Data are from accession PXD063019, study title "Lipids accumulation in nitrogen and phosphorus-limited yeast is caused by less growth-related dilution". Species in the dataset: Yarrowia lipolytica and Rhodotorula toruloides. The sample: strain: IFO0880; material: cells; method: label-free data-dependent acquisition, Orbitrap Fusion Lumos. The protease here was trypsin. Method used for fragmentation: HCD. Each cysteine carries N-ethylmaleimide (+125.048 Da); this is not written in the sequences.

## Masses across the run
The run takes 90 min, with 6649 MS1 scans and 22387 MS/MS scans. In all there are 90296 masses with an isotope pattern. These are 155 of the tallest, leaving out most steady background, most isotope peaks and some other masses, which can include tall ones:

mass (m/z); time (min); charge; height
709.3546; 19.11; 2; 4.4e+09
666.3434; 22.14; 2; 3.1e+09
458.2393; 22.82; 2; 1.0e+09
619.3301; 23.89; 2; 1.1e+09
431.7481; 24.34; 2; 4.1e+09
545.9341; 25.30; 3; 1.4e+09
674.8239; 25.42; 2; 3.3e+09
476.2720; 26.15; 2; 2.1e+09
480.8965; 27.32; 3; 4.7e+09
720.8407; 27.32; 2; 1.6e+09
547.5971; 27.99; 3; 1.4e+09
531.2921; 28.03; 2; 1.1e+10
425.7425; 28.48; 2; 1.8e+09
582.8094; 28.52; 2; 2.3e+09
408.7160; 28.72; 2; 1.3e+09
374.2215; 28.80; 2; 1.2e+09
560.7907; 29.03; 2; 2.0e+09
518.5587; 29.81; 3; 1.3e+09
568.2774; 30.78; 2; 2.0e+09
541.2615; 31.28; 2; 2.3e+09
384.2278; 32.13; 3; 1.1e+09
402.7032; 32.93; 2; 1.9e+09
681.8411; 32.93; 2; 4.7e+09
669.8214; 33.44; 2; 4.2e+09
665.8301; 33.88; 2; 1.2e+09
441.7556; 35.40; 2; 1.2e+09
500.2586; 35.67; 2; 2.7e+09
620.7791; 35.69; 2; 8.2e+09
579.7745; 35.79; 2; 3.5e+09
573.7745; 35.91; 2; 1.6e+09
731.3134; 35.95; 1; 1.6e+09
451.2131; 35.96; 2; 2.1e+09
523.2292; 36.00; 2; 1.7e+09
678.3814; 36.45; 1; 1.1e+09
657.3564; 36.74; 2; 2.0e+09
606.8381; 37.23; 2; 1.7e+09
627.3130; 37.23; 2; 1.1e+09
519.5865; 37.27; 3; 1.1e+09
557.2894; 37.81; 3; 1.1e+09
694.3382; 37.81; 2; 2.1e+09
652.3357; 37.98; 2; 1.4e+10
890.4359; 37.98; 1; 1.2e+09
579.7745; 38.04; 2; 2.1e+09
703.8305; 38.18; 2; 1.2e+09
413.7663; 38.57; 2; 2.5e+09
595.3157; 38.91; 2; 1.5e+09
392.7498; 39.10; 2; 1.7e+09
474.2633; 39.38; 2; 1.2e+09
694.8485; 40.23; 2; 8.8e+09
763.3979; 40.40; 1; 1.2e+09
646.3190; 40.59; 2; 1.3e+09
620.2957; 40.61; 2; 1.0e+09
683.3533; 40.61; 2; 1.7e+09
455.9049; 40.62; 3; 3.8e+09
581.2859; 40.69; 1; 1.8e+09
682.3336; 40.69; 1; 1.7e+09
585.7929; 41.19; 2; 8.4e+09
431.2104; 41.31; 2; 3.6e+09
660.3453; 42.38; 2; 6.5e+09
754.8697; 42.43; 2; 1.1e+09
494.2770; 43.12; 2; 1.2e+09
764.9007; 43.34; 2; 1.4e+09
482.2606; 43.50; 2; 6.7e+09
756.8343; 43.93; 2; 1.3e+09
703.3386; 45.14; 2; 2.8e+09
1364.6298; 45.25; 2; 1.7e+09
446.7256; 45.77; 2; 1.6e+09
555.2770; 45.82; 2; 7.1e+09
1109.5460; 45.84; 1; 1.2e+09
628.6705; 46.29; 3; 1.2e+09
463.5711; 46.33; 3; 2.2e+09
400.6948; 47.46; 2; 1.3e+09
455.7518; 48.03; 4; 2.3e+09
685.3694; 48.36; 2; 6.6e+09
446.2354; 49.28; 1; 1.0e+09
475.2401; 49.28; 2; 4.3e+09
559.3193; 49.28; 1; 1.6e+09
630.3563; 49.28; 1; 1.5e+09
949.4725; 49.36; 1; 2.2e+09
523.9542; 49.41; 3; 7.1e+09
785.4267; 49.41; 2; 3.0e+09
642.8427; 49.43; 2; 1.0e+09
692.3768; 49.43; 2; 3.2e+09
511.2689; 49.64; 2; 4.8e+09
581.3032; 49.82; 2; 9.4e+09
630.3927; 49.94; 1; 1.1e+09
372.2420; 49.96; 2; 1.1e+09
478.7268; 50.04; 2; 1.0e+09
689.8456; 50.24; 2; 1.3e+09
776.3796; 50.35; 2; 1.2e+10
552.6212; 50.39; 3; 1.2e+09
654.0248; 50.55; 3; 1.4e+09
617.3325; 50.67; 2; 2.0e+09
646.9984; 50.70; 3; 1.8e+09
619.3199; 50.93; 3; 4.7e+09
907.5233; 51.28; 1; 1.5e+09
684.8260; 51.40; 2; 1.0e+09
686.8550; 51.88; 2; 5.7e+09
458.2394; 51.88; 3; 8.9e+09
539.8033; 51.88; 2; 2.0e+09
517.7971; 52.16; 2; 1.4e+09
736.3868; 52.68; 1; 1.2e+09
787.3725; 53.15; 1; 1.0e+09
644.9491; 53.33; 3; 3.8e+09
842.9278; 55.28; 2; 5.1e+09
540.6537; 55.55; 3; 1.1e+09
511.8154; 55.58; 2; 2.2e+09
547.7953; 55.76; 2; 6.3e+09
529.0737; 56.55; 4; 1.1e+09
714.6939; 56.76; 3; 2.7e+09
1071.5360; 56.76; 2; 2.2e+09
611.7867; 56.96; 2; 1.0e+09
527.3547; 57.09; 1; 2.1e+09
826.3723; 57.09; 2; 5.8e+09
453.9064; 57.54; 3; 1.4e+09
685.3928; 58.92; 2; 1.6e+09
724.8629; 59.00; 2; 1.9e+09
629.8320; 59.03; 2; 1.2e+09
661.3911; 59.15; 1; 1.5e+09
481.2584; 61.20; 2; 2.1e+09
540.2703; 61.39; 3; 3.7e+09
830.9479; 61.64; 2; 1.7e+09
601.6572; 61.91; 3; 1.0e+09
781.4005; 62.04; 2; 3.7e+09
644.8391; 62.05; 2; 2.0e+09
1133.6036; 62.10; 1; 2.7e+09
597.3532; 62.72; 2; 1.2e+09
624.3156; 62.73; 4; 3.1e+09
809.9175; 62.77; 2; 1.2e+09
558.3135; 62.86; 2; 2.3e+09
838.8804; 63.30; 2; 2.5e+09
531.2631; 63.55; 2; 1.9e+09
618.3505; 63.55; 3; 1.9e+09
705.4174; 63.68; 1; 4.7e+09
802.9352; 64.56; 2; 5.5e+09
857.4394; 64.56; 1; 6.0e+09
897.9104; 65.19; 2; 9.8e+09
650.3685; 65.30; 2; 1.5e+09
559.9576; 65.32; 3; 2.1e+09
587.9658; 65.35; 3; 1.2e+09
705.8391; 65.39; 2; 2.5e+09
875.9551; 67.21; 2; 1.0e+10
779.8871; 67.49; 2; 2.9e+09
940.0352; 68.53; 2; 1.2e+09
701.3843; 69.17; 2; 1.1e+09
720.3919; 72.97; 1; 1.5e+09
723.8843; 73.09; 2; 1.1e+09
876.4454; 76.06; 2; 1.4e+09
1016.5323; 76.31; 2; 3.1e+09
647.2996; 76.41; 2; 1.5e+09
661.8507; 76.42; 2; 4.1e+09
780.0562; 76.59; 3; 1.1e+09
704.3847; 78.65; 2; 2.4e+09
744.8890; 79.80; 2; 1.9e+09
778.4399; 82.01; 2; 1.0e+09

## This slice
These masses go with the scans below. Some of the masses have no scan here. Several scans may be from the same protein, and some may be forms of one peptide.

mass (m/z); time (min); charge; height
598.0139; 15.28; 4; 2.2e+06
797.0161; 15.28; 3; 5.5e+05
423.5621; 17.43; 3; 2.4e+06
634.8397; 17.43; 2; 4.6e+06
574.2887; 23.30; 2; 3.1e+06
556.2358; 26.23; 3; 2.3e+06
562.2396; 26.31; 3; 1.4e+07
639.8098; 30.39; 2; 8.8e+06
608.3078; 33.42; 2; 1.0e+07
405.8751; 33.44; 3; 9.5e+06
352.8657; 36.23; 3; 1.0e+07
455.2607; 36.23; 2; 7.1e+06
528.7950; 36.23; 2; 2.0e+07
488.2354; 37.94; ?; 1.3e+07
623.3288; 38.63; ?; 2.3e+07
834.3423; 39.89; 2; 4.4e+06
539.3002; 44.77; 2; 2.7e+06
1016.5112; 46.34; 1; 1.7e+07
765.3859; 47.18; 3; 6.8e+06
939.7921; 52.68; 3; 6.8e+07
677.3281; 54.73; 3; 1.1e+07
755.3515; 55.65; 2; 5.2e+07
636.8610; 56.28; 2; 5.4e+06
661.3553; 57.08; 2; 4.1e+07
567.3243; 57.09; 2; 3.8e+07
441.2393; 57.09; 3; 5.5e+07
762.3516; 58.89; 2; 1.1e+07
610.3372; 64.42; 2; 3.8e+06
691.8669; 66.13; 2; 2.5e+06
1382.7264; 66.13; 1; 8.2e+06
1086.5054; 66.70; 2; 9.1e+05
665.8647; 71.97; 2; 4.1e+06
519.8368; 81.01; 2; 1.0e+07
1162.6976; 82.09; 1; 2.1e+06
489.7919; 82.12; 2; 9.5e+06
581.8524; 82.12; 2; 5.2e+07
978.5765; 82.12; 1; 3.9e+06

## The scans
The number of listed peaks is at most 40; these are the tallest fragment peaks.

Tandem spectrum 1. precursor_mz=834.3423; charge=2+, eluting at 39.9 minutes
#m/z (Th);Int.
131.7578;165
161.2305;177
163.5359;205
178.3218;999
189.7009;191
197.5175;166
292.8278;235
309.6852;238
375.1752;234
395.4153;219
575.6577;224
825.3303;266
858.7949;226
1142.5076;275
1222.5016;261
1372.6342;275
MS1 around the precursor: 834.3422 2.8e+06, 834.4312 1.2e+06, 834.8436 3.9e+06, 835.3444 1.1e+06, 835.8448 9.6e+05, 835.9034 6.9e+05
Rank 1: [-17.0265]-QVCSGSTNHAEACK (prob. 60%)
Ion assignments:
ion	m/z
y10	1142.5076
parent-H2O²⁺	825.3303
b11	1222.5016
y2	375.1752

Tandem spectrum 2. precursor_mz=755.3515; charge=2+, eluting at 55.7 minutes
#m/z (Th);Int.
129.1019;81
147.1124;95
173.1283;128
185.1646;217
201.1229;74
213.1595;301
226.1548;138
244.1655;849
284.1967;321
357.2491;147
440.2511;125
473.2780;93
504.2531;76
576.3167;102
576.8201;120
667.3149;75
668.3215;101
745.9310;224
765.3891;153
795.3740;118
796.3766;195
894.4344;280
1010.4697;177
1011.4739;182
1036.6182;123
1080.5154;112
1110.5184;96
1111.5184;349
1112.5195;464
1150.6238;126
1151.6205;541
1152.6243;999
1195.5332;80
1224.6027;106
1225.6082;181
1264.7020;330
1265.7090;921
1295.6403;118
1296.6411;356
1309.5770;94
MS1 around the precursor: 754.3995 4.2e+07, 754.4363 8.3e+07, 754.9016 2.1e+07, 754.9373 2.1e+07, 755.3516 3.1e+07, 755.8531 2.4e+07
Rank 1: SLNDWEYEGIQR (prob. 90%)
Ion assignments:
ion	m/z
y7	894.4344
y6	765.3891
a2	173.1283
y8	1080.5154
y10	1309.5770
y4	473.2780
y9	1195.5332
b2	201.1229
Another precursor seems to contribute: VLALTDVQYANSGR (2+), giving b2 213.1595, b3 284.1967, y5 504.2531, y6 667.3149, y7 795.3740, y10 1110.5184

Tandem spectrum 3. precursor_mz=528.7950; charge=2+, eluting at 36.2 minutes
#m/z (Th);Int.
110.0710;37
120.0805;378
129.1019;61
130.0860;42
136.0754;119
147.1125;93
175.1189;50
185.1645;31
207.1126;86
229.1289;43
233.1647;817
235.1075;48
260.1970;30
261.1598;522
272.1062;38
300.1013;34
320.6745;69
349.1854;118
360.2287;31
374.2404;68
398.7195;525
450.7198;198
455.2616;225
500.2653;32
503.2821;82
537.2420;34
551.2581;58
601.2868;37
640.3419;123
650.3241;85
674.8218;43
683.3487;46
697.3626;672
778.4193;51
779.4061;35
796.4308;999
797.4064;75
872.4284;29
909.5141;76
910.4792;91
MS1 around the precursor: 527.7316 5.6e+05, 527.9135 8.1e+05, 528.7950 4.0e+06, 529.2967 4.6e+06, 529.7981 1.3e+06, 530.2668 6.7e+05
Rank 1: FLVGHENLK (prob. 99%)
Ion assignments:
ion	m/z
y7	796.4308
a2	233.1647
y6	697.3626
y7²⁺	398.7195
b2	261.1598
imm F	120.0805
y8²⁺	455.2616
y5	640.3419
y6²⁺	349.1854
y1	147.1125
b8	910.4792
y4	503.2821
y8	909.5141
y5²⁺	320.6745
y3	374.2404
y1-H2O	129.1019
y7-H2O	778.4193
b6	683.3487
y1-NH3	130.0860
imm H	110.0710
y7-NH3	779.4061
b3	360.2287
y2	260.1970

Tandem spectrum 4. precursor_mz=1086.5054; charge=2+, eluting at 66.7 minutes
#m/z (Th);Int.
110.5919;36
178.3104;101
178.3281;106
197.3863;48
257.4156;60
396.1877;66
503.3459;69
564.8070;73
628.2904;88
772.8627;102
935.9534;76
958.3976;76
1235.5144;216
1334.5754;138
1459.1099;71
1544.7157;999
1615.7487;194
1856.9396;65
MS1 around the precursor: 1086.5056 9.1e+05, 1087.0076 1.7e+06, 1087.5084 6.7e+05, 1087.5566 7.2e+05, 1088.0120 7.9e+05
Rank 1: VDSPSAAPIVYNTYQCYR (prob. 90%)
Ion assignments:
ion	m/z
y11	1544.7157
y8	1235.5144
y12	1615.7487
y9	1334.5754
y11²⁺	772.8627
b7	628.2904
y6	958.3976
y15²⁺	935.9534

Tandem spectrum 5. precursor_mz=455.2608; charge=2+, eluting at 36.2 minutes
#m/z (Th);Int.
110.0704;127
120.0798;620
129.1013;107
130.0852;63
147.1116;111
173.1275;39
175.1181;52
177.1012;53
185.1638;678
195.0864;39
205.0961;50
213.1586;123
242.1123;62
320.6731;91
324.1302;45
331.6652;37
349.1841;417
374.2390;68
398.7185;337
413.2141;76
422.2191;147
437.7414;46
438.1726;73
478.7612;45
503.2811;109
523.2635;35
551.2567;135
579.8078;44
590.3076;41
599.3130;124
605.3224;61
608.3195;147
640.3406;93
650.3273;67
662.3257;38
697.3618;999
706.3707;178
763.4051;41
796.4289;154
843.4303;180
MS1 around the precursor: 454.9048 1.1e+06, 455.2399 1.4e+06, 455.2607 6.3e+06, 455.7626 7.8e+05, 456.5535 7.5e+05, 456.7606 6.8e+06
Against scan 3, the neutral mass is about 147.07 Da lighter. The two peak together, so the shorter may have broken off the longer in the ion source. Recurring here: scan 3's y3, y4, y5, y5²⁺, y6, y6²⁺, y7 and y7²⁺. Moved by the same mass: that scan's b3 to 213.1586 (b2 here), b8 to 763.4051 (b7 here).
Rank 1: LVGHENLK (prob. 99%)
Ion assignments:
ion	m/z
y6	697.3618
a2	185.1638
y6²⁺	349.1841
y7²⁺	398.7185
y7	796.4289
imm H	110.0704
b2	213.1586
y1	147.1116
y4	503.2811
y1-H2O	129.1013
y5	640.3406
y5²⁺	320.6731
internal GHEN	438.1726
y3	374.2390
b6	650.3273
y1-NH3	130.0852
internal GHE	324.1302
b7	763.4051
internal GH	195.0864

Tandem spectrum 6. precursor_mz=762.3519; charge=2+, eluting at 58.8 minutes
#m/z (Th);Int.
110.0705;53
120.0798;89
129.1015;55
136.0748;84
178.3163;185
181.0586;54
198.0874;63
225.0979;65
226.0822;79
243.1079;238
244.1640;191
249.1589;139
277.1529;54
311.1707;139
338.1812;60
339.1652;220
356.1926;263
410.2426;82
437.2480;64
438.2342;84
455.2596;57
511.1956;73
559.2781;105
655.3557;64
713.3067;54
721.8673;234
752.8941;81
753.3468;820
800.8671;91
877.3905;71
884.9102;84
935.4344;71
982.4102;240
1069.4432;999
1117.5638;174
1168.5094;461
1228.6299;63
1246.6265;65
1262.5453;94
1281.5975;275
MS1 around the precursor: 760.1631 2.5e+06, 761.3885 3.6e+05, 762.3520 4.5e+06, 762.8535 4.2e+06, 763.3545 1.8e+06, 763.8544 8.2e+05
Rank 1: QNLVSCPGCGAPK (prob. 90%)
Ion assignments:
ion	m/z
y9	1069.4432
parent-H2O²⁺	753.3468
y10	1168.5094
y11	1281.5975
b3	356.1926
y8	982.4102
b2	243.1079
b3-NH3	339.1652
y2	244.1640
b4-NH3	438.2342
b2-NH3	226.0822
internal PGCGA	511.1956
b2-H2O	225.0979
b4-H2O	437.2480
b3-H2O	338.1812
b4	455.2596
y1-H2O	129.1015

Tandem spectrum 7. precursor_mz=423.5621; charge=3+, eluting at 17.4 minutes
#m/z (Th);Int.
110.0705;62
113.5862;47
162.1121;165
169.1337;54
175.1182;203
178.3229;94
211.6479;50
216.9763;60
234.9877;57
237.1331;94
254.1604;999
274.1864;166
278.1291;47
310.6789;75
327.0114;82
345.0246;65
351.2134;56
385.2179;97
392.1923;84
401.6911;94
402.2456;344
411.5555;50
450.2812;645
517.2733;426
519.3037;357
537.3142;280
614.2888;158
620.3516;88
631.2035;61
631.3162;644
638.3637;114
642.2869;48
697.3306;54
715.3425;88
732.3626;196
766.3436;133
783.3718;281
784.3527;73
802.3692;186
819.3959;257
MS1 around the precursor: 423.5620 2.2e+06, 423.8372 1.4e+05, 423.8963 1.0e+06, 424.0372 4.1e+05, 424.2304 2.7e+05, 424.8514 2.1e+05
Rank 1: RPPVSTNDQVR (prob. 99%)
Ion assignments:
ion	m/z
b2	254.1604
b4	450.2812
y5	631.3162
y4	517.2733
b5-H2O	519.3037
y3	402.2456
b5	537.3142
y7	819.3959
y1	175.1182
y6	732.3626
y7-NH3	802.3692
y2	274.1864
y5-NH3	614.2888
b6	638.3637
y3-NH3	385.2179
y7-NH3²⁺	401.6911
b2-NH3	237.1331
b6-H2O	620.3516
y6-NH3	715.3425
b6-H2O²⁺	310.6789
b3	351.2134

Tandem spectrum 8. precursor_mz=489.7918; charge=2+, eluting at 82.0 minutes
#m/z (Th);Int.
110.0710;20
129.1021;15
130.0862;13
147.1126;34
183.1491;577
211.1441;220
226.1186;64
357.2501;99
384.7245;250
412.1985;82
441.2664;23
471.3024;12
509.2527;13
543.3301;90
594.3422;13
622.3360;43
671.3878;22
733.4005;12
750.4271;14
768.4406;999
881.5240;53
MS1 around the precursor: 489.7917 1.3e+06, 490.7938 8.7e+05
Rank 1: PLPQWPLK (prob. 99%)
Ion assignments:
ion	m/z
y6	768.4406
a2	183.1491
y6²⁺	384.7245
b2	211.1441
y3	357.2501
y4	543.3301
internal PQW	412.1985
internal PQ	226.1186
y7	881.5240
b5	622.3360
y1	147.1126
y7²⁺	441.2664
y5	671.3878
y1-H2O	129.1021
y1-NH3	130.0862
a5	594.3422
internal PQWP	509.2527

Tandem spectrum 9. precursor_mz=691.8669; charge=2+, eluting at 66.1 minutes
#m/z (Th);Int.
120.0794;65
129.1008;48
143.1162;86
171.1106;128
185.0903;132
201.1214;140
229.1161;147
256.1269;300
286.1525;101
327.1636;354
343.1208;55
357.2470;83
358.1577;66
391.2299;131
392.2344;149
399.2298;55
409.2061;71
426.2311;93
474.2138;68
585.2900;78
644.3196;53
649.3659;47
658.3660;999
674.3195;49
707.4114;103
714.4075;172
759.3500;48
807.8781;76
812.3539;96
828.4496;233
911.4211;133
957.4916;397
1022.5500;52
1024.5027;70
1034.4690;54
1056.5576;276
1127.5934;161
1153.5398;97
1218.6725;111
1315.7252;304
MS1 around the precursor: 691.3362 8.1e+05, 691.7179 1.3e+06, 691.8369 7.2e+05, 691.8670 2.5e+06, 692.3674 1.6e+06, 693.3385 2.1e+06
Rank 1: [+42.0106]-AAAAVENPVELTR (prob. 99%)
Ion assignments:
ion	m/z
y8	957.4916
b4	327.1636
b3	256.1269
y9	1056.5576
y7	828.4496
y6	714.4075
y10	1127.5934
b2	185.0903
b5	426.2311

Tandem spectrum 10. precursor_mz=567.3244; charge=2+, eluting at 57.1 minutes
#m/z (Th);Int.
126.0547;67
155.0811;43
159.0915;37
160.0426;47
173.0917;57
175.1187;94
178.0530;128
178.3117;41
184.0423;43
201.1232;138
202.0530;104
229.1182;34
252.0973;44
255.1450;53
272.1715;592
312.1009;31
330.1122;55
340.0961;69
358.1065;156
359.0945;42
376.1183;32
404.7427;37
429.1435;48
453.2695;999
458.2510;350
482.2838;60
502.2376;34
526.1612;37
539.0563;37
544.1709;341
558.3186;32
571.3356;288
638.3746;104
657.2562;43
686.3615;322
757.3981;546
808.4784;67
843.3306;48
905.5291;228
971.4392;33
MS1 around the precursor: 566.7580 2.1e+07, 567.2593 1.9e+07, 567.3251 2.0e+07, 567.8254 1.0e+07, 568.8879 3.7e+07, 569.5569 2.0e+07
Rank 1: EVPGLGVHGLR (prob. 99%)
Ion assignments:
ion	m/z
y9²⁺	453.2695
y9	905.5291
a2	201.1232
y6	638.3746
y1	175.1187
y8	808.4784
y4	482.2838
y8²⁺	404.7427
b2	229.1182
parent-H2O²⁺	558.3186

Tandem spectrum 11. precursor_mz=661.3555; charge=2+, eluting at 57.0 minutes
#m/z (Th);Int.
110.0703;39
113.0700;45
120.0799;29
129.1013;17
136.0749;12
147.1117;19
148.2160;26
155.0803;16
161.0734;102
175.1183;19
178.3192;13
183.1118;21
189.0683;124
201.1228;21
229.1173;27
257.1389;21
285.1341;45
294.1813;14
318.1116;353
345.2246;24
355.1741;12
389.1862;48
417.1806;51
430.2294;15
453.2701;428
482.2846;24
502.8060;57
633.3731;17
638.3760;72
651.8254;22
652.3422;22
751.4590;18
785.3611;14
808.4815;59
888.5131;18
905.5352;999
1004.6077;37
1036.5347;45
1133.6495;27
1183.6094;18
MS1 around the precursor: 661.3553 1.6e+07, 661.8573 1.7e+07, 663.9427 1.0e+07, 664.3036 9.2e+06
Compared with scan 10, the neutral mass is about 188.06 Da heavier. The two peak together, so the shorter may have broken off the longer in the ion source. The peaks in common include scan 10's y1, y4, y6, y8, y9 and y9²⁺. Moved by the same mass: that scan's b2 to 417.1806 (b4 here).
Rank 1: GMEVPGLGVHGLR (prob. 99%)
Ion assignments:
ion	m/z
y9	905.5352
y9²⁺	453.2701
b3	318.1116
b2	189.0683
a2	161.0734
y6	638.3760
y8	808.4815
y10²⁺	502.8060
b4	417.1806
a4	389.1862
imm H	110.0703
y10	1004.6077
internal EV	229.1173
y11	1133.6495
y3	345.2246
y4	482.2846
internal EV-CO	201.1228
y1	175.1183
y9-NH3	888.5131
y7	751.4590
internal PG	155.0803

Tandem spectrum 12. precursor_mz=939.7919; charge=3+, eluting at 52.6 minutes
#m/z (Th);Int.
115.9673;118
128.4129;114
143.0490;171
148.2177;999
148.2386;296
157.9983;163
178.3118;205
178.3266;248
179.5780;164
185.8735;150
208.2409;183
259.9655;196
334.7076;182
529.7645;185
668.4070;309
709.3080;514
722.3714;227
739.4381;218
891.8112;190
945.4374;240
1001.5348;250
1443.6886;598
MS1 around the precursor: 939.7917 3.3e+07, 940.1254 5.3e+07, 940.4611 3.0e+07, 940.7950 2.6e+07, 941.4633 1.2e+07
Rank 1: RQPTSSSSNIAASSPSEEFDAPVTPVR (prob. 60%)
Ion assignments:
ion	m/z
y13	1443.6886
y6	668.4070
y9	1001.5348
b9	945.4374
y13²⁺	722.3714
y7	739.4381
b10²⁺	529.7645
y6²⁺	334.7076

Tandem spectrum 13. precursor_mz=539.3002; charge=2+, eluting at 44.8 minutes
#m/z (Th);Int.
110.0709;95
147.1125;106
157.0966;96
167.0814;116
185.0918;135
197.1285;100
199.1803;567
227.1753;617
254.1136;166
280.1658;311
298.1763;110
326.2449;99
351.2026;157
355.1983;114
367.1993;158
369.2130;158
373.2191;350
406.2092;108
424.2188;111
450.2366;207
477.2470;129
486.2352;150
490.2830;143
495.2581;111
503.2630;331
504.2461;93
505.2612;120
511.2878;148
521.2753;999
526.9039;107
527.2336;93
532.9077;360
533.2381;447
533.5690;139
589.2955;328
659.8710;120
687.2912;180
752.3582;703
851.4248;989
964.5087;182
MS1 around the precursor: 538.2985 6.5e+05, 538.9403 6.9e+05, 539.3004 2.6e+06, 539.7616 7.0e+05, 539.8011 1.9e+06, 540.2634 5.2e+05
Rank 1: ILVYTDPTR (prob. 99%)
Ion assignments:
ion	m/z
y7	851.4248
y6	752.3582
b2	227.1753
a2	199.1803
y3	373.2191
y5	589.2955
y8	964.5087
b3	326.2449

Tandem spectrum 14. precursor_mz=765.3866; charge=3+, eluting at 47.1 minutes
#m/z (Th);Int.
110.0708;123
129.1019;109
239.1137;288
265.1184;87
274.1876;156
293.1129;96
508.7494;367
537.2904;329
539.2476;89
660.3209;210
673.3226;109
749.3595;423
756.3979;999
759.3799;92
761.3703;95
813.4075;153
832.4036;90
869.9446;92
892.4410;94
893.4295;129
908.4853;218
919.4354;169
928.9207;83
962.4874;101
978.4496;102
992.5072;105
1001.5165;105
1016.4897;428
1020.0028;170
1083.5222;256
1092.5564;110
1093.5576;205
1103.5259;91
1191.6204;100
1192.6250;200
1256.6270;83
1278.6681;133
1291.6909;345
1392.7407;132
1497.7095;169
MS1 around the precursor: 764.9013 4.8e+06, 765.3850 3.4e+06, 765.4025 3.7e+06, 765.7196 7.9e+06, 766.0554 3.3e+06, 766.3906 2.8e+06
Rank 1: AALDNALKPPEASPSATPESAEK (prob. 99%)
Ion assignments:
ion	m/z
y10	1016.4897
y15²⁺	749.3595
y10²⁺	508.7494
y6	660.3209
y20²⁺	1020.0028
y15	1497.7095
y9	919.4354
y16²⁺	813.4075
b13	1278.6681
y1-H2O	129.1019
y19²⁺	962.4874
y7	761.3703
parent-H2O³⁺	759.3799
y17²⁺	869.9446
y11	1103.5259
y8	832.4036
b6-NH3	539.2476

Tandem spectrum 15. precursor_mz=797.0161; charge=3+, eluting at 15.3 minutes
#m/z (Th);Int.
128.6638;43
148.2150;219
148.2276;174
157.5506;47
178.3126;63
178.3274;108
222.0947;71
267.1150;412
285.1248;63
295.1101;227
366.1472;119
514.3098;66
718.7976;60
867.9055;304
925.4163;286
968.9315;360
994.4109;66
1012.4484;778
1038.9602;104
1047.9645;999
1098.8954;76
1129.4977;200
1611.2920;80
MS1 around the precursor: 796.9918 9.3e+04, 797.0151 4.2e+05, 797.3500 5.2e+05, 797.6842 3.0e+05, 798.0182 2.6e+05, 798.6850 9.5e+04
Rank 1: MYASSDGSSSEGRPSSSSDNRPK (prob. 90%)
Ion assignments:
ion	m/z
y21²⁺	1047.9645
y20²⁺	1012.4484
a2	267.1150
y19²⁺	968.9315
y17²⁺	867.9055
y18²⁺	925.4163
b2	295.1101
y22²⁺	1129.4977
b3	366.1472
y21-H2O²⁺	1038.9602
y4	514.3098

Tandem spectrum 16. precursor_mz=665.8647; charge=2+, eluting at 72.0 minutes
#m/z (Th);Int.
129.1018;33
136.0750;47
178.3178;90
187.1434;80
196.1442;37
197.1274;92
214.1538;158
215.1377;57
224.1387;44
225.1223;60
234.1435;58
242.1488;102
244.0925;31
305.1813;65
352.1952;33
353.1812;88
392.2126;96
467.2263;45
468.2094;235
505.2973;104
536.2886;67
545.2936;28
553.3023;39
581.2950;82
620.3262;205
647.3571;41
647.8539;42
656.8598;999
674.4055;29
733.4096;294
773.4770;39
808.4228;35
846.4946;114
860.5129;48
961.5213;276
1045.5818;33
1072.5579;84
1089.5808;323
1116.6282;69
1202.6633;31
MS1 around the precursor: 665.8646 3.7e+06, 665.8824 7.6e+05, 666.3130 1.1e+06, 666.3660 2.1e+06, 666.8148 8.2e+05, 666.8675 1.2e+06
Rank 1: QLQDLLDLSASK (prob. 99%)
Ion assignments:
ion	m/z
parent-H2O²⁺	656.8598
y10	1089.5808
y7	733.4096
y9	961.5213
b4-NH3	468.2094
y6	620.3262
a2	214.1538
y8	846.4946
y5	505.2973
b2	242.1488
y4	392.2126
b3-NH3	353.1812
y10-NH3	1072.5579
b5-NH3	581.2950
y10-H2O²⁺	536.2886
y3	305.1813
b2-NH3	225.1223
y2	234.1435
b4-H2O	467.2263
b2-H2O	224.1387
b7-H2O	808.4228
b3-H2O	352.1952
y1-H2O	129.1018
internal QD	244.0925
y11	1202.6633
y10²⁺	545.2936

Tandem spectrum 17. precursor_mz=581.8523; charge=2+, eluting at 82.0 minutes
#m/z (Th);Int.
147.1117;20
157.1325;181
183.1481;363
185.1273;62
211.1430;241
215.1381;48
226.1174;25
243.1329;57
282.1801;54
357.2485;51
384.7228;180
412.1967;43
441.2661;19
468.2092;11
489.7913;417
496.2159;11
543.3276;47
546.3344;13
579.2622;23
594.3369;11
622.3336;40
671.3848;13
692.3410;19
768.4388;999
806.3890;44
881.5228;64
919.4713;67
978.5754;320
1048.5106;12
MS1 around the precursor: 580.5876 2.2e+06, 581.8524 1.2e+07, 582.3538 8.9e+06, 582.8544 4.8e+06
Compared with scan 8, this peptide measures about 184.12 Da heavier. The two peak together, so the shorter may have broken off the longer in the ion source. The peaks in common include that scan's y1, y3, y4, y5, y6, y6²⁺, y7 and y7²⁺.
Rank 1: ALPLPQWPLK (prob. 99%)
Ion assignments:
ion	m/z
y6	768.4388
y8²⁺	489.7913
internal LP-CO	183.1481
y8	978.5754
internal LP	211.1430
a2	157.1325
y6²⁺	384.7228
y7	881.5228
b2	185.1273
b3	282.1801
y3	357.2485
y4	543.3276
internal PQW	412.1967
internal PLPQW	622.3336
internal PQ	226.1174
y1	147.1117
y7²⁺	441.2661
y5	671.3848
y9²⁺	546.3344
Another precursor seems to contribute: LEINLTSDEK (2+), giving b2 243.1329, y5 579.2622, y6 692.3410, y7 806.3890, y8 919.4713, y9 1048.5106

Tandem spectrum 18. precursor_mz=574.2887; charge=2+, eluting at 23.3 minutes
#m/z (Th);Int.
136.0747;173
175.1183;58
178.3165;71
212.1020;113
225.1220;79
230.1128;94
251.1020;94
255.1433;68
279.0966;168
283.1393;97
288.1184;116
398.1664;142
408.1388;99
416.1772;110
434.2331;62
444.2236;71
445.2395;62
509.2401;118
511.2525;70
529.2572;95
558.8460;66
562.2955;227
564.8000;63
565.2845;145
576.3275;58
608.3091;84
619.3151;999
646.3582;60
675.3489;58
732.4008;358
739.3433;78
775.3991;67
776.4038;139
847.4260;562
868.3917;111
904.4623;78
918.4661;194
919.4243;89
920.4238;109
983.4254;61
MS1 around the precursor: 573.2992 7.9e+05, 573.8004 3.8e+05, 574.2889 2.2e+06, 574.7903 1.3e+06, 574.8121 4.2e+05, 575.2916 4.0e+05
Rank 1: GATADIGGASTAR (prob. 99%)
Ion assignments:
ion	m/z
y7	619.3151
y9	847.4260
y8	732.4008
y6	562.2955
y10	918.4661
parent-H2O²⁺	565.2845
b5-H2O	398.1664
internal TAD	288.1184
b3-H2O	212.1020
b5	416.1772
b4-H2O	283.1393
b6	529.2572
b3	230.1128
b6-H2O	511.2525
y4	434.2331
y1	175.1183
Another precursor seems to contribute: YDEMVSQM[+15.9949]K (2+), giving b2 279.0966, b3 408.1388, y4 509.2401, y5 608.3091, y6 739.3433, y7 868.3917

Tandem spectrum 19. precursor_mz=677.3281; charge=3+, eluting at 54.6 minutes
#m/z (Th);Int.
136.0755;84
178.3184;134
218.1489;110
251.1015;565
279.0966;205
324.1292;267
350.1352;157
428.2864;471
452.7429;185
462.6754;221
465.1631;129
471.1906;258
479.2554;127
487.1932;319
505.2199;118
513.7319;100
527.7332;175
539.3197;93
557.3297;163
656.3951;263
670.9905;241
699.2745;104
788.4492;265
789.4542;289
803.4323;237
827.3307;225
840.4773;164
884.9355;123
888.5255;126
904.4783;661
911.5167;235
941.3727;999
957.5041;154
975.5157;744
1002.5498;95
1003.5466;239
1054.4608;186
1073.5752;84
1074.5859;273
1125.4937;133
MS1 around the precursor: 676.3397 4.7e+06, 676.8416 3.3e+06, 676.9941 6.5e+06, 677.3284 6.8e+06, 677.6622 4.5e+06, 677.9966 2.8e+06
Rank 1: DAHYPDQNIATM[+15.9949]VEPLAK selected as M+1 (prob. 99%)
Ion assignments:
ion	m/z
b8	941.3727
y9	975.5157
y8	904.4783
y4	428.2864
b4	487.1932
b3	324.1292
y6	656.3951
b8²⁺	471.1906
parent-H2O³⁺	670.9905
y7	803.4323
y9-CH4SO	911.5167
b7	827.3307
b8-NH3²⁺	462.6754
b9	1054.4608
y8²⁺	452.7429
b9²⁺	527.7332
y8-CH4SO	840.4773
y5	557.3297
y9-H2O	957.5041
b10	1125.4937
y9-H2O²⁺	479.2554
y2	218.1489
b6	699.2745
y5-H2O	539.3197
imm Y	136.0755

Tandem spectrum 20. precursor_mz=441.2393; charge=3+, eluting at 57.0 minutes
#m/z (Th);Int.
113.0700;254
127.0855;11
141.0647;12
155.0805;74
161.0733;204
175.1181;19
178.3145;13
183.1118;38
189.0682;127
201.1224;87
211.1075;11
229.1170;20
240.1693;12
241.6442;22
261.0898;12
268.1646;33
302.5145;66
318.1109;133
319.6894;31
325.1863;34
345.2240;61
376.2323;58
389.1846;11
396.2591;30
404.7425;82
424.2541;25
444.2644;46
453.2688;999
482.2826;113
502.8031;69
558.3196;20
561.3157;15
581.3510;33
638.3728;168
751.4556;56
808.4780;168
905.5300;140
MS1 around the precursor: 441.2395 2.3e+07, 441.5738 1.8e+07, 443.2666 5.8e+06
The same neutral mass as scan 11, at another charge and at about the same time. The peaks in common include that scan's y3, y4, y6, y7, y8, y9, y9²⁺ and y10²⁺.
Rank 1: GMEVPGLGVHGLR (prob. 99%)
Ion assignments:
ion	m/z
y9²⁺	453.2688
a2	161.0733
y8	808.4780
y6	638.3728
y9	905.5300
b3	318.1109
b2	189.0682
y4	482.2826
internal EV-CO	201.1224
y8²⁺	404.7425
internal PG	155.0805
y10²⁺	502.8031
y3	345.2240
y7²⁺	376.2323
y7	751.4556
internal PGLG	325.1863
y5	581.3510
internal PGL	268.1646
y6²⁺	319.6894
internal PGLGV	424.2541
y4²⁺	241.6442
internal EV	229.1170
y11-H2O²⁺	558.3196
y1	175.1181
internal PGLGVH	561.3157
internal ME	261.0898
internal EV-H2O	211.1075
internal PG-CO	127.0855

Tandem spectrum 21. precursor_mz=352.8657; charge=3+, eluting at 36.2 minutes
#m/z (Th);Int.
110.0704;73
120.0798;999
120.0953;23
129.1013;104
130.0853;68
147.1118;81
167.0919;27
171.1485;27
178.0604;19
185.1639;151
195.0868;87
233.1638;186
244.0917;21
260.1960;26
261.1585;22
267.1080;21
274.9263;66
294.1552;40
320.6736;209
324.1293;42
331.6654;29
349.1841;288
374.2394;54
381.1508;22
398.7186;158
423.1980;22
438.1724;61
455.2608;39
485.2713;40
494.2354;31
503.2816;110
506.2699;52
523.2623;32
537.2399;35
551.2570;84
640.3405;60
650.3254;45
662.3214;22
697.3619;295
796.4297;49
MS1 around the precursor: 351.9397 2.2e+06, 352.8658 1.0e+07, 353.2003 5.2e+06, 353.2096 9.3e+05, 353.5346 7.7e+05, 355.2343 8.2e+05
The same neutral mass as scan 3, in a different charge state and at about the same time. Recurring here: scan 3's y4, y5, y5²⁺, y6, y6²⁺, y7, y7²⁺ and y8²⁺.
Rank 1: FLVGHENLK (prob. 99%)
Ion assignments:
ion	m/z
imm F	120.0798
y6	697.3619
y6²⁺	349.1841
y5²⁺	320.6736
a2	233.1638
y7²⁺	398.7186
y4	503.2816
y1-H2O	129.1013
internal GH	195.0868
y1	147.1118
imm H	110.0704
y1-NH3	130.0853
internal GHEN	438.1724
y5	640.3405
y3	374.2394
y7	796.4297
internal GHE	324.1293
y4-H2O	485.2713
internal VGH	294.1552
y8²⁺	455.2608
internal HENL	494.2354
internal GH-CO	167.0919
y2	260.1960
b2	261.1585
internal HEN	381.1508
internal VGHE	423.1980
internal EN	244.0917
internal HE	267.1080

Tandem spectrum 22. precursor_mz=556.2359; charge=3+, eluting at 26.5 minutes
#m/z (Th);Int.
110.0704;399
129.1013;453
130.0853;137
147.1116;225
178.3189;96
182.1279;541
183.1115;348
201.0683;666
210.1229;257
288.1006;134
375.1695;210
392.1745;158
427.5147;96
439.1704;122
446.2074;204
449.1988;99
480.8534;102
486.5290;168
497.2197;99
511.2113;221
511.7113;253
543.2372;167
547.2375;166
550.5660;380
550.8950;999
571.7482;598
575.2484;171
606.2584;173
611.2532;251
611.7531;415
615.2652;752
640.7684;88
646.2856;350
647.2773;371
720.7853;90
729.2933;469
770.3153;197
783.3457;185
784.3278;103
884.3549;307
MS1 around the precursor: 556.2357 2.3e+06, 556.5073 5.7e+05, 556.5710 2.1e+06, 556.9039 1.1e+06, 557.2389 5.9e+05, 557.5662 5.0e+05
Rank 1: none found

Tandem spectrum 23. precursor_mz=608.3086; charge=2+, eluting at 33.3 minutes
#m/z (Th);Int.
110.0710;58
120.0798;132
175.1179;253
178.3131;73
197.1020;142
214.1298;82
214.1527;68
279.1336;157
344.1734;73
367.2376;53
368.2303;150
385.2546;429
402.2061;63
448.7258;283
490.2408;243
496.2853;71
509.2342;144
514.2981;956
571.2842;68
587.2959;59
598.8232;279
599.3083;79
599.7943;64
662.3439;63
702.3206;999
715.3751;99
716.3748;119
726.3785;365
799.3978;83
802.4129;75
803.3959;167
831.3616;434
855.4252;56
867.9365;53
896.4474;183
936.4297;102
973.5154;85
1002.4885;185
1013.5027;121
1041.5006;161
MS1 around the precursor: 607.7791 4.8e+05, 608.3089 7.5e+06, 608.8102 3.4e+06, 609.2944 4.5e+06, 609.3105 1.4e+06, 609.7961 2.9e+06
Rank 1: GRFEPDEPIR (prob. 99%)
Ion assignments:
ion	m/z
b6	702.3206
y4	514.2981
b7	831.3616
y3	385.2546
y6	726.3785
y1	175.1179
b4	490.2408
y8	1002.4885
b9	1041.5006
y3-NH3	368.2303
b2-NH3	197.1020
imm F	120.0798
a9	1013.5027
b2	214.1298
parent-H2O²⁺	599.3083
b3-NH3	344.1734
y4-H2O	496.2853
y9-NH3²⁺	571.2842
parent-NH3²⁺	599.7943
b5	587.2959
y7	855.4252

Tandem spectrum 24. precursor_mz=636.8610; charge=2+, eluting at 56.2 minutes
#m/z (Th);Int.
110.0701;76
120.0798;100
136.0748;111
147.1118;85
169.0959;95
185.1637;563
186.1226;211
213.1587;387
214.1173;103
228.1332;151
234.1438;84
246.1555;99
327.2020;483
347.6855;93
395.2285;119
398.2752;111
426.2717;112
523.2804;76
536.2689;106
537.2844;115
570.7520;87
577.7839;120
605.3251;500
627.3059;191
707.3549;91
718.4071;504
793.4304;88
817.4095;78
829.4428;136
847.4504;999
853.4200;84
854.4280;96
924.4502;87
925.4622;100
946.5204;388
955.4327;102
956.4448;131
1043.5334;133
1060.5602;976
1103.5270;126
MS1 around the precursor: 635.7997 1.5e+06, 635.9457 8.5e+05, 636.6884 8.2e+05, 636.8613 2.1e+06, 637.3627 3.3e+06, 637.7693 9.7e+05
Rank 1: no reliable match

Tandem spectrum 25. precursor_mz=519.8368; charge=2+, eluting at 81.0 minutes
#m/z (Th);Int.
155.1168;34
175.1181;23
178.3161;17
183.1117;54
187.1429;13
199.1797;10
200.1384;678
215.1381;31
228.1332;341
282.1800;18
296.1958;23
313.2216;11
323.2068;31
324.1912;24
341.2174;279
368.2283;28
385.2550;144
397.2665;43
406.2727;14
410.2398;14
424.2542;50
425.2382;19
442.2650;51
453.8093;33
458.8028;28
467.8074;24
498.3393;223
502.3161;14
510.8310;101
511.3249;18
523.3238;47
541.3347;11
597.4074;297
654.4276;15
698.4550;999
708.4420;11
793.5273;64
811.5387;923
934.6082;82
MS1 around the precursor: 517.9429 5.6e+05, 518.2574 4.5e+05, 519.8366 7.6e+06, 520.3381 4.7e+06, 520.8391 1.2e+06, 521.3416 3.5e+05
Rank 1: NLLTVLPLR (prob. 99%)
Ion assignments:
ion	m/z
y6	698.4550
y7	811.5387
a2	200.1384
b2	228.1332
y5	597.4074
b3	341.2174
y4	498.3393
y3	385.2550
parent-H2O²⁺	510.8310
y7-H2O	793.5273
b4	442.2650
b4-H2O	424.2542
b5-H2O	523.3238
y7-H2O²⁺	397.2665
y8-H2O²⁺	453.8093
b3-H2O	323.2068
internal LT	215.1381
y3-NH3	368.2283
b3-NH3	324.1912
y1	175.1181
b4-NH3	425.2382
parent-NH3²⁺	511.3249
y7²⁺	406.2727
internal LT-CO	187.1429
a3	313.2216
b5	541.3347

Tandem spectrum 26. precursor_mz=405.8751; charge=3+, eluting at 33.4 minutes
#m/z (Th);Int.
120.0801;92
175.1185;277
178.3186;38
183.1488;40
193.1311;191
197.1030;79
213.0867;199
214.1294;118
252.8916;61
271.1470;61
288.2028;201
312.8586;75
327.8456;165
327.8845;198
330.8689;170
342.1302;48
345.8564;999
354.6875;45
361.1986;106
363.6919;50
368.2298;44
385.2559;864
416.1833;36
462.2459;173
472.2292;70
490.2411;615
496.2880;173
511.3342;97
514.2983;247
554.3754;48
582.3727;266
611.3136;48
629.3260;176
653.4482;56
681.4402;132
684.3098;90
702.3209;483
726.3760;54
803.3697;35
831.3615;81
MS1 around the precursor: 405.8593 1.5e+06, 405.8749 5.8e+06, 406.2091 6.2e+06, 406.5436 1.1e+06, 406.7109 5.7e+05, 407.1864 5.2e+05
Same neutral mass as scan 23, at another charge and at about the same time. The peaks in common include that scan's b2, b4, b6, b7, y1, y3, y4 and y6.
Rank 1: GRFEPDEPIR (prob. 99%)
Ion assignments:
ion	m/z
y3	385.2559
b4	490.2411
b6	702.3209
y1	175.1185
y4	514.2983
y2	288.2028
internal PD	213.0867
y3²⁺	193.1311
y5	629.3260
a4	462.2459
y4-H2O	496.2880
b2	214.1294
b3	361.1986
imm F	120.0801
b6-H2O	684.3098
b7	831.3615
b2-NH3	197.1030
b4-H2O	472.2292
y6	726.3760
y6²⁺	363.6919
internal EPD	342.1302
y5-H2O	611.3136
y6-H2O²⁺	354.6875
y3-NH3	368.2298
b7²⁺	416.1833
a7	803.3697

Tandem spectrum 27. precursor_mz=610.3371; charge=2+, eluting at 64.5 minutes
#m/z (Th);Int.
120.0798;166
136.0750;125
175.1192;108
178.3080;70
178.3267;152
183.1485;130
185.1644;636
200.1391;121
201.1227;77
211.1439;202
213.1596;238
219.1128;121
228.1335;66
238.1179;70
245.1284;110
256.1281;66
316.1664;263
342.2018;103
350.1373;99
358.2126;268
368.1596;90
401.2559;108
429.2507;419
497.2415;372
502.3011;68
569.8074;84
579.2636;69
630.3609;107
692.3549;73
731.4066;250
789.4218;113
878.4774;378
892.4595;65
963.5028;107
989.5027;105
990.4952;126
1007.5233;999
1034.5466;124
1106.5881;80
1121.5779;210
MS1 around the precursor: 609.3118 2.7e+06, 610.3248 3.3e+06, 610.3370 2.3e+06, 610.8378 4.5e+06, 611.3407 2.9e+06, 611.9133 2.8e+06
Rank 1: LVEFTQDVLR (prob. 99%)
Ion assignments:
ion	m/z
y8	1007.5233
a2	185.1644
y7	878.4774
y6	731.4066
b2	213.1596
imm F	120.0798
y8-NH3	990.4952
y1	175.1192
y5	630.3609
y8-H2O	989.5027
b3	342.2018
y9	1106.5881
y4	502.3011

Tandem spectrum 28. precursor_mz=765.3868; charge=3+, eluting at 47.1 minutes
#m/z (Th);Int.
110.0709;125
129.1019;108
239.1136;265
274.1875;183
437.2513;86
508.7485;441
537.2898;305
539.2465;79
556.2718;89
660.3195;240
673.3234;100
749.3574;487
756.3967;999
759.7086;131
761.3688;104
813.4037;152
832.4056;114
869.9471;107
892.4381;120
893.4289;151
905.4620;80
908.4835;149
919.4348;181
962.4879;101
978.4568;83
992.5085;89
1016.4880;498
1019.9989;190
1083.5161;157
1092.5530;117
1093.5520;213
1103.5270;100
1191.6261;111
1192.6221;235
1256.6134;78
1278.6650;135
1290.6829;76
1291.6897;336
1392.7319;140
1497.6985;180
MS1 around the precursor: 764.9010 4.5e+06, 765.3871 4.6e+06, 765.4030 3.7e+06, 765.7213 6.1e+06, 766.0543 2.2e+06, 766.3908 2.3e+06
Same precursor as scan 14 and at about the same time. The peaks in common include that scan's y10²⁺, y11, y15, y15²⁺, y16²⁺, y17²⁺, y19²⁺ and y20²⁺.
Rank 1: AALDNALKPPEASPSATPESAEK (prob. 99%)
Ion assignments:
ion	m/z
y10	1016.4880
y15²⁺	749.3574
y10²⁺	508.7485
y6	660.3195
y20²⁺	1019.9989
y9	919.4348
y15	1497.6985
y16²⁺	813.4037
b13	1278.6650
parent-NH3³⁺	759.7086
y8	832.4056
b12	1191.6261
y1-H2O	129.1019
y17²⁺	869.9471
y7	761.3688
y19²⁺	962.4879
y11	1103.5270
b6	556.2718
y18²⁺	905.4620
b6-NH3	539.2465
Another precursor seems to contribute: HTVVTVSTVTDDVR (2+), giving b2 239.1136, y2 274.1875, b4 437.2513, y8 892.4381, y10 1092.5530, y12 1290.6829

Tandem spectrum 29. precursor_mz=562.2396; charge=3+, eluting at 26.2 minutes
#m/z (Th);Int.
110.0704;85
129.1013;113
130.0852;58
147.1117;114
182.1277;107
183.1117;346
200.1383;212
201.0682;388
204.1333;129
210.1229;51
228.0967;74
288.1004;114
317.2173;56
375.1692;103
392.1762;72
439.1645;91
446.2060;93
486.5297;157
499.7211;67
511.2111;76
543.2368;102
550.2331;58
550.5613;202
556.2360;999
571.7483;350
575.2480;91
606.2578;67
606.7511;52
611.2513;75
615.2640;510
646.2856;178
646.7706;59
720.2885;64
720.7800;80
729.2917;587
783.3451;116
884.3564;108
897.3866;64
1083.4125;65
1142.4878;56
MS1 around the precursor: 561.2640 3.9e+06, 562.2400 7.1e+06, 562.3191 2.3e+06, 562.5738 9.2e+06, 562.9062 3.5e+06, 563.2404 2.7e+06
Rank 1: QVCSGSTNHAEACK (prob. 99%)
Ion assignments:
ion	m/z
parent-H2O³⁺	556.2360
y12²⁺	729.2917
y11²⁺	615.2640
y10²⁺	571.7483
a2	200.1383
y5	646.2856
y12³⁺	486.5297
y6	783.3451
y1	147.1117
y1-H2O	129.1013
b8-H2O	884.3564
y2	375.1692
y9²⁺	543.2368
y3	446.2060
b3-NH3	439.1645
y4	575.2480
imm H	110.0704
y12-NH3²⁺	720.7800
b9-H2O²⁺	511.2111
b11-H2O²⁺	611.2513
y6²⁺	392.1762
y11-H2O²⁺	606.2578
y8²⁺	499.7211
y12-H2O²⁺	720.2885
y7	897.3866
b12-H2O²⁺	646.7706
y1-NH3	130.0852
y10	1142.4878
y11-NH3²⁺	606.7511
b2-H2O	210.1229

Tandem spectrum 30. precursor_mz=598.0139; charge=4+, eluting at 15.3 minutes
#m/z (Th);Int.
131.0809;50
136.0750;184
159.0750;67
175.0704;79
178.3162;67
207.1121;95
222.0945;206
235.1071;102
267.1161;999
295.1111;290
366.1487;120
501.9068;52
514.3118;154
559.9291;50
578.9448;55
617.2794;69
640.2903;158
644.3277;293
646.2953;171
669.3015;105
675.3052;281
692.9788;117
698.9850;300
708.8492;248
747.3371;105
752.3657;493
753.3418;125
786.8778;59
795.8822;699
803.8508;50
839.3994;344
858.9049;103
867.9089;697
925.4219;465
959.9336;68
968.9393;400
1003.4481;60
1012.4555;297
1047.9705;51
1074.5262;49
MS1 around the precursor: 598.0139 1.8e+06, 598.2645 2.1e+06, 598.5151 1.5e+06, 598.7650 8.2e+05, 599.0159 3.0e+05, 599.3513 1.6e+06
Same neutral mass as scan 15, in a different charge state and at about the same time. Shared peaks include that scan's b2, b3, y4, y17²⁺, y18²⁺, y19²⁺, y20²⁺ and y21²⁺.
Rank 1: MYASSDGSSSEGRPSSSSDNRPK (prob. 99%)
Ion assignments:
ion	m/z
a2	267.1161
y15²⁺	795.8822
y17²⁺	867.9089
y14²⁺	752.3657
y18²⁺	925.4219
y19²⁺	968.9393
y16²⁺	839.3994
y21³⁺	698.9850
y20²⁺	1012.4555
y12²⁺	644.3277
b2	295.1111
y20³⁺	675.3052
y13²⁺	708.8492
imm Y	136.0750
y19³⁺	646.2953
y4	514.3118
y22³⁺	753.3418
b3	366.1487
y17-H2O²⁺	858.9049
internal YA	235.1071
internal YA-CO	207.1121
internal SS	175.0704
y18³⁺	617.2794
y19-H2O²⁺	959.9336
y20-H2O²⁺	1003.4481
y15-H2O²⁺	786.8778
y17³⁺	578.9448
y21²⁺	1047.9705
y16³⁺	559.9291
y10	1074.5262

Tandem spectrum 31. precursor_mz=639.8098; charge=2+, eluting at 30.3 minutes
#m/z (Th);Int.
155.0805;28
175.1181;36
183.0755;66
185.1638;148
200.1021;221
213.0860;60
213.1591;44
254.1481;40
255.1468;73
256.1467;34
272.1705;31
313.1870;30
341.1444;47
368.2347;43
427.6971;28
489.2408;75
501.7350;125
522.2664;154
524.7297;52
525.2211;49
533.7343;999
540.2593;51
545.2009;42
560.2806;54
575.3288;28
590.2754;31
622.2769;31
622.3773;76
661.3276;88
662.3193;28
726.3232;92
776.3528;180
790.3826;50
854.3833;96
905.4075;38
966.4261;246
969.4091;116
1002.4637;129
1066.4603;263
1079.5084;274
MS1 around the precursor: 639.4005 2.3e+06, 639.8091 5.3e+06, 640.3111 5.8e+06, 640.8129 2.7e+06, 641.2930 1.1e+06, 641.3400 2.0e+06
Rank 1: VIPDQGM[+15.9949]PSYR (prob. 99%)
Ion assignments:
ion	m/z
y9²⁺	533.7343
y9	1066.4603
y4	522.2664
a2	185.1638
y9-CH4SO	1002.4637
y9-CH4SO²⁺	501.7350
y8	969.4091
y7	854.3833
y6	726.3232
internal PD	213.0860
y9-H2O²⁺	524.7297
y7-CH4SO	790.3826
y9-NH3²⁺	525.2211
internal PDQ	341.1444
b2	213.1591
internal PDQGM[+15.9949]	545.2009
y8-CH4SO	905.4075
y1	175.1181
y10²⁺	590.2754
y7²⁺	427.6971

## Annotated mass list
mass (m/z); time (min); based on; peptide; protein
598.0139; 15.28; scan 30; MYASSDGSSSEGRPSSSSDNRPK; Zn(2)-C6 fungal-type domain-containing protein (A0A2T0A354)
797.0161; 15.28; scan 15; MYASSDGSSSEGRPSSSSDNRPK; Zn(2)-C6 fungal-type domain-containing protein (A0A2T0A354)
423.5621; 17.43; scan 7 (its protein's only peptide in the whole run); RPPVSTNDQVR; BY PROTMAP: gi|472584852|gb|EMS22427.1| guanine nucleotide exchange factor Vps9 [Rhodosporidium toruloides NP11] (A0A0K3CRA5) (rests on one peptide)
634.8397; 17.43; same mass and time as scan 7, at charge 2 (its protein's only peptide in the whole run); RPPVSTNDQVR; BY PROTMAP: gi|472584852|gb|EMS22427.1| guanine nucleotide exchange factor Vps9 [Rhodosporidium toruloides NP11] (A0A0K3CRA5) (rests on one peptide)
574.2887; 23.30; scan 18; GATADIGGASTAR; Zn(2)-C6 fungal-type domain-containing protein (A0A2T0A354)
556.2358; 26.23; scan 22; not assigned; -
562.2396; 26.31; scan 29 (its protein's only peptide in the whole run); QVCSGSTNHAEACK; peptide-methionine (S)-S-oxide reductase (A0A2T0A553) (rests on one peptide)
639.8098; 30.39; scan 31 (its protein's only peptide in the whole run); VIPDQGM[+15.9949]PSYR; BY PROTMAP: gi|472586413|gb|EMS23941.1| DnaJ family protein [Rhodosporidium toruloides NP11] gi|647397499|emb|CDR40547.1| RHTO0S05e04764g1_1 [Rhodosporidium toruloides] (A0A0K3CG62) (rests on one peptide)
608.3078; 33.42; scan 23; GRFEPDEPIR; RHTO0S15e04170g1_1 (A0A061BDC1)
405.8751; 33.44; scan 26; GRFEPDEPIR; RHTO0S15e04170g1_1 (A0A061BDC1)
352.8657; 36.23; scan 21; FLVGHENLK; Putative nuclear protein SNF4 (A0A0K3CG61)
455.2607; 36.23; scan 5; LVGHENLK; Putative nuclear protein SNF4 (A0A0K3CG61)
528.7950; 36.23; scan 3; FLVGHENLK; Putative nuclear protein SNF4 (A0A0K3CG61)
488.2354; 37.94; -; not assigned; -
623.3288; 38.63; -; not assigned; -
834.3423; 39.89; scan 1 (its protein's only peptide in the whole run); [-17.0265]-QVCSGSTNHAEACK (uncertain); peptide-methionine (S)-S-oxide reductase (A0A2T0A553), if the peptide is right (rests on one peptide)
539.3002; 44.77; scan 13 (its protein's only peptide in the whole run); ILVYTDPTR; RHTO0S03e04060g1_1 (A0A061ALV1) (rests on one peptide)
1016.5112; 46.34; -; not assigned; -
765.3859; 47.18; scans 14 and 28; AALDNALKPPEASPSATPESAEK; Leucine-rich repeat-containing protein 40 (A0A0K3CF64)
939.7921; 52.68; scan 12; RQPTSSSSNIAASSPSEEFDAPVTPVR (uncertain); Leucine-rich repeat-containing protein 40 (A0A0K3CF64), if the peptide is right
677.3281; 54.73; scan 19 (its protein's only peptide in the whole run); DAHYPDQNIATM[+15.9949]VEPLAK selected as M+1; peptide-methionine (S)-S-oxide reductase (A0A2T0A553) (rests on one peptide)
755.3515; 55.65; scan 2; SLNDWEYEGIQR; Zn(2)-C6 fungal-type domain-containing protein (A0A2T0A354)
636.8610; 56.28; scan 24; not assigned; -
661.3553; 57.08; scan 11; GMEVPGLGVHGLR; Putative nuclear protein SNF4 (A0A0K3CG61)
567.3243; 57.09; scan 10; EVPGLGVHGLR; Putative nuclear protein SNF4 (A0A0K3CG61)
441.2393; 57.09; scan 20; GMEVPGLGVHGLR; Putative nuclear protein SNF4 (A0A0K3CG61)
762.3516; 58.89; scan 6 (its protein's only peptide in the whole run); QNLVSCPGCGAPK; Large ribosomal subunit protein bL32m (A0A2T0A3X6) (rests on one peptide)
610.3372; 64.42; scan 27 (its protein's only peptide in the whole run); LVEFTQDVLR; FGENESH: predicted gene_2.412 protein (A0A0K3C9R3) (rests on one peptide)
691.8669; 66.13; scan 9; [+42.0106]-AAAAVENPVELTR; RHTO0S15e04170g1_1 (A0A061BDC1)
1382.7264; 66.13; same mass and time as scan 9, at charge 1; [+42.0106]-AAAAVENPVELTR; RHTO0S15e04170g1_1 (A0A061BDC1)
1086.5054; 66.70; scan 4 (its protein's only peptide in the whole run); VDSPSAAPIVYNTYQCYR; Proline dehydrogenase (A0A0K3CC79) (rests on one peptide)
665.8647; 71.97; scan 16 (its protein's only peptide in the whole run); QLQDLLDLSASK; Sterol 3-beta-glucosyltransferase (A0A0K3CCL0) (rests on one peptide)
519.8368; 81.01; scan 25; NLLTVLPLR; Leucine-rich repeat-containing protein 40 (A0A0K3CF64)
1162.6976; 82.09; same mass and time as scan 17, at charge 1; ALPLPQWPLK; RHTO0S02e05754g1_1 (A0A061AHU5)
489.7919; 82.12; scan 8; PLPQWPLK; RHTO0S02e05754g1_1 (A0A061AHU5)
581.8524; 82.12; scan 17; ALPLPQWPLK; RHTO0S02e05754g1_1 (A0A061AHU5)
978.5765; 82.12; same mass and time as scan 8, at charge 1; PLPQWPLK; RHTO0S02e05754g1_1 (A0A061AHU5)

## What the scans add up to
- Scans 2, 15, 18 and 30: 3 peptides of Zn(2)-C6 fungal-type domain-containing protein (AAT19DRAFT_16354, A0A2T0A354). These scans cover residues 94-106, 611-633 and 642-653 of its 945 residues.
- Scans 3, 5, 10, 11, 20 and 21: 4 peptides of Putative nuclear protein SNF4 (FGENESH: predicted gene_6.293, A0A0K3CG61). These scans cover residues 499-520 of its 590 residues.
- Scans 8 and 17: 2 peptides of RHTO0S02e05754g1_1 (FGENESH: predicted gene_8.310, A0A061AHU5). These scans cover residues 130-139 of its 335 residues.
- Scans 9, 23 and 26: 2 peptides of RHTO0S15e04170g1_1 (RHTO0S_15e04170g, A0A061BDC1). These scans cover residues 2-14 and 68-77 of its 321 residues.
- Scans 14, 25 and 28: 2 peptides of Leucine-rich repeat-containing protein 40 (FGENESH: predicted gene_3.138, A0A0K3CF64). These scans cover residues 259-281 and 659-667 of its 869 residues. Scan 12 may belong here too.
- Scans 19 and 29: 2 peptides of peptide-methionine (S)-S-oxide reductase (AAT19DRAFT_15902, A0A2T0A553). These scans cover residues 106-119 and 180-197 of its 225 residues. Scan 1 may belong here too.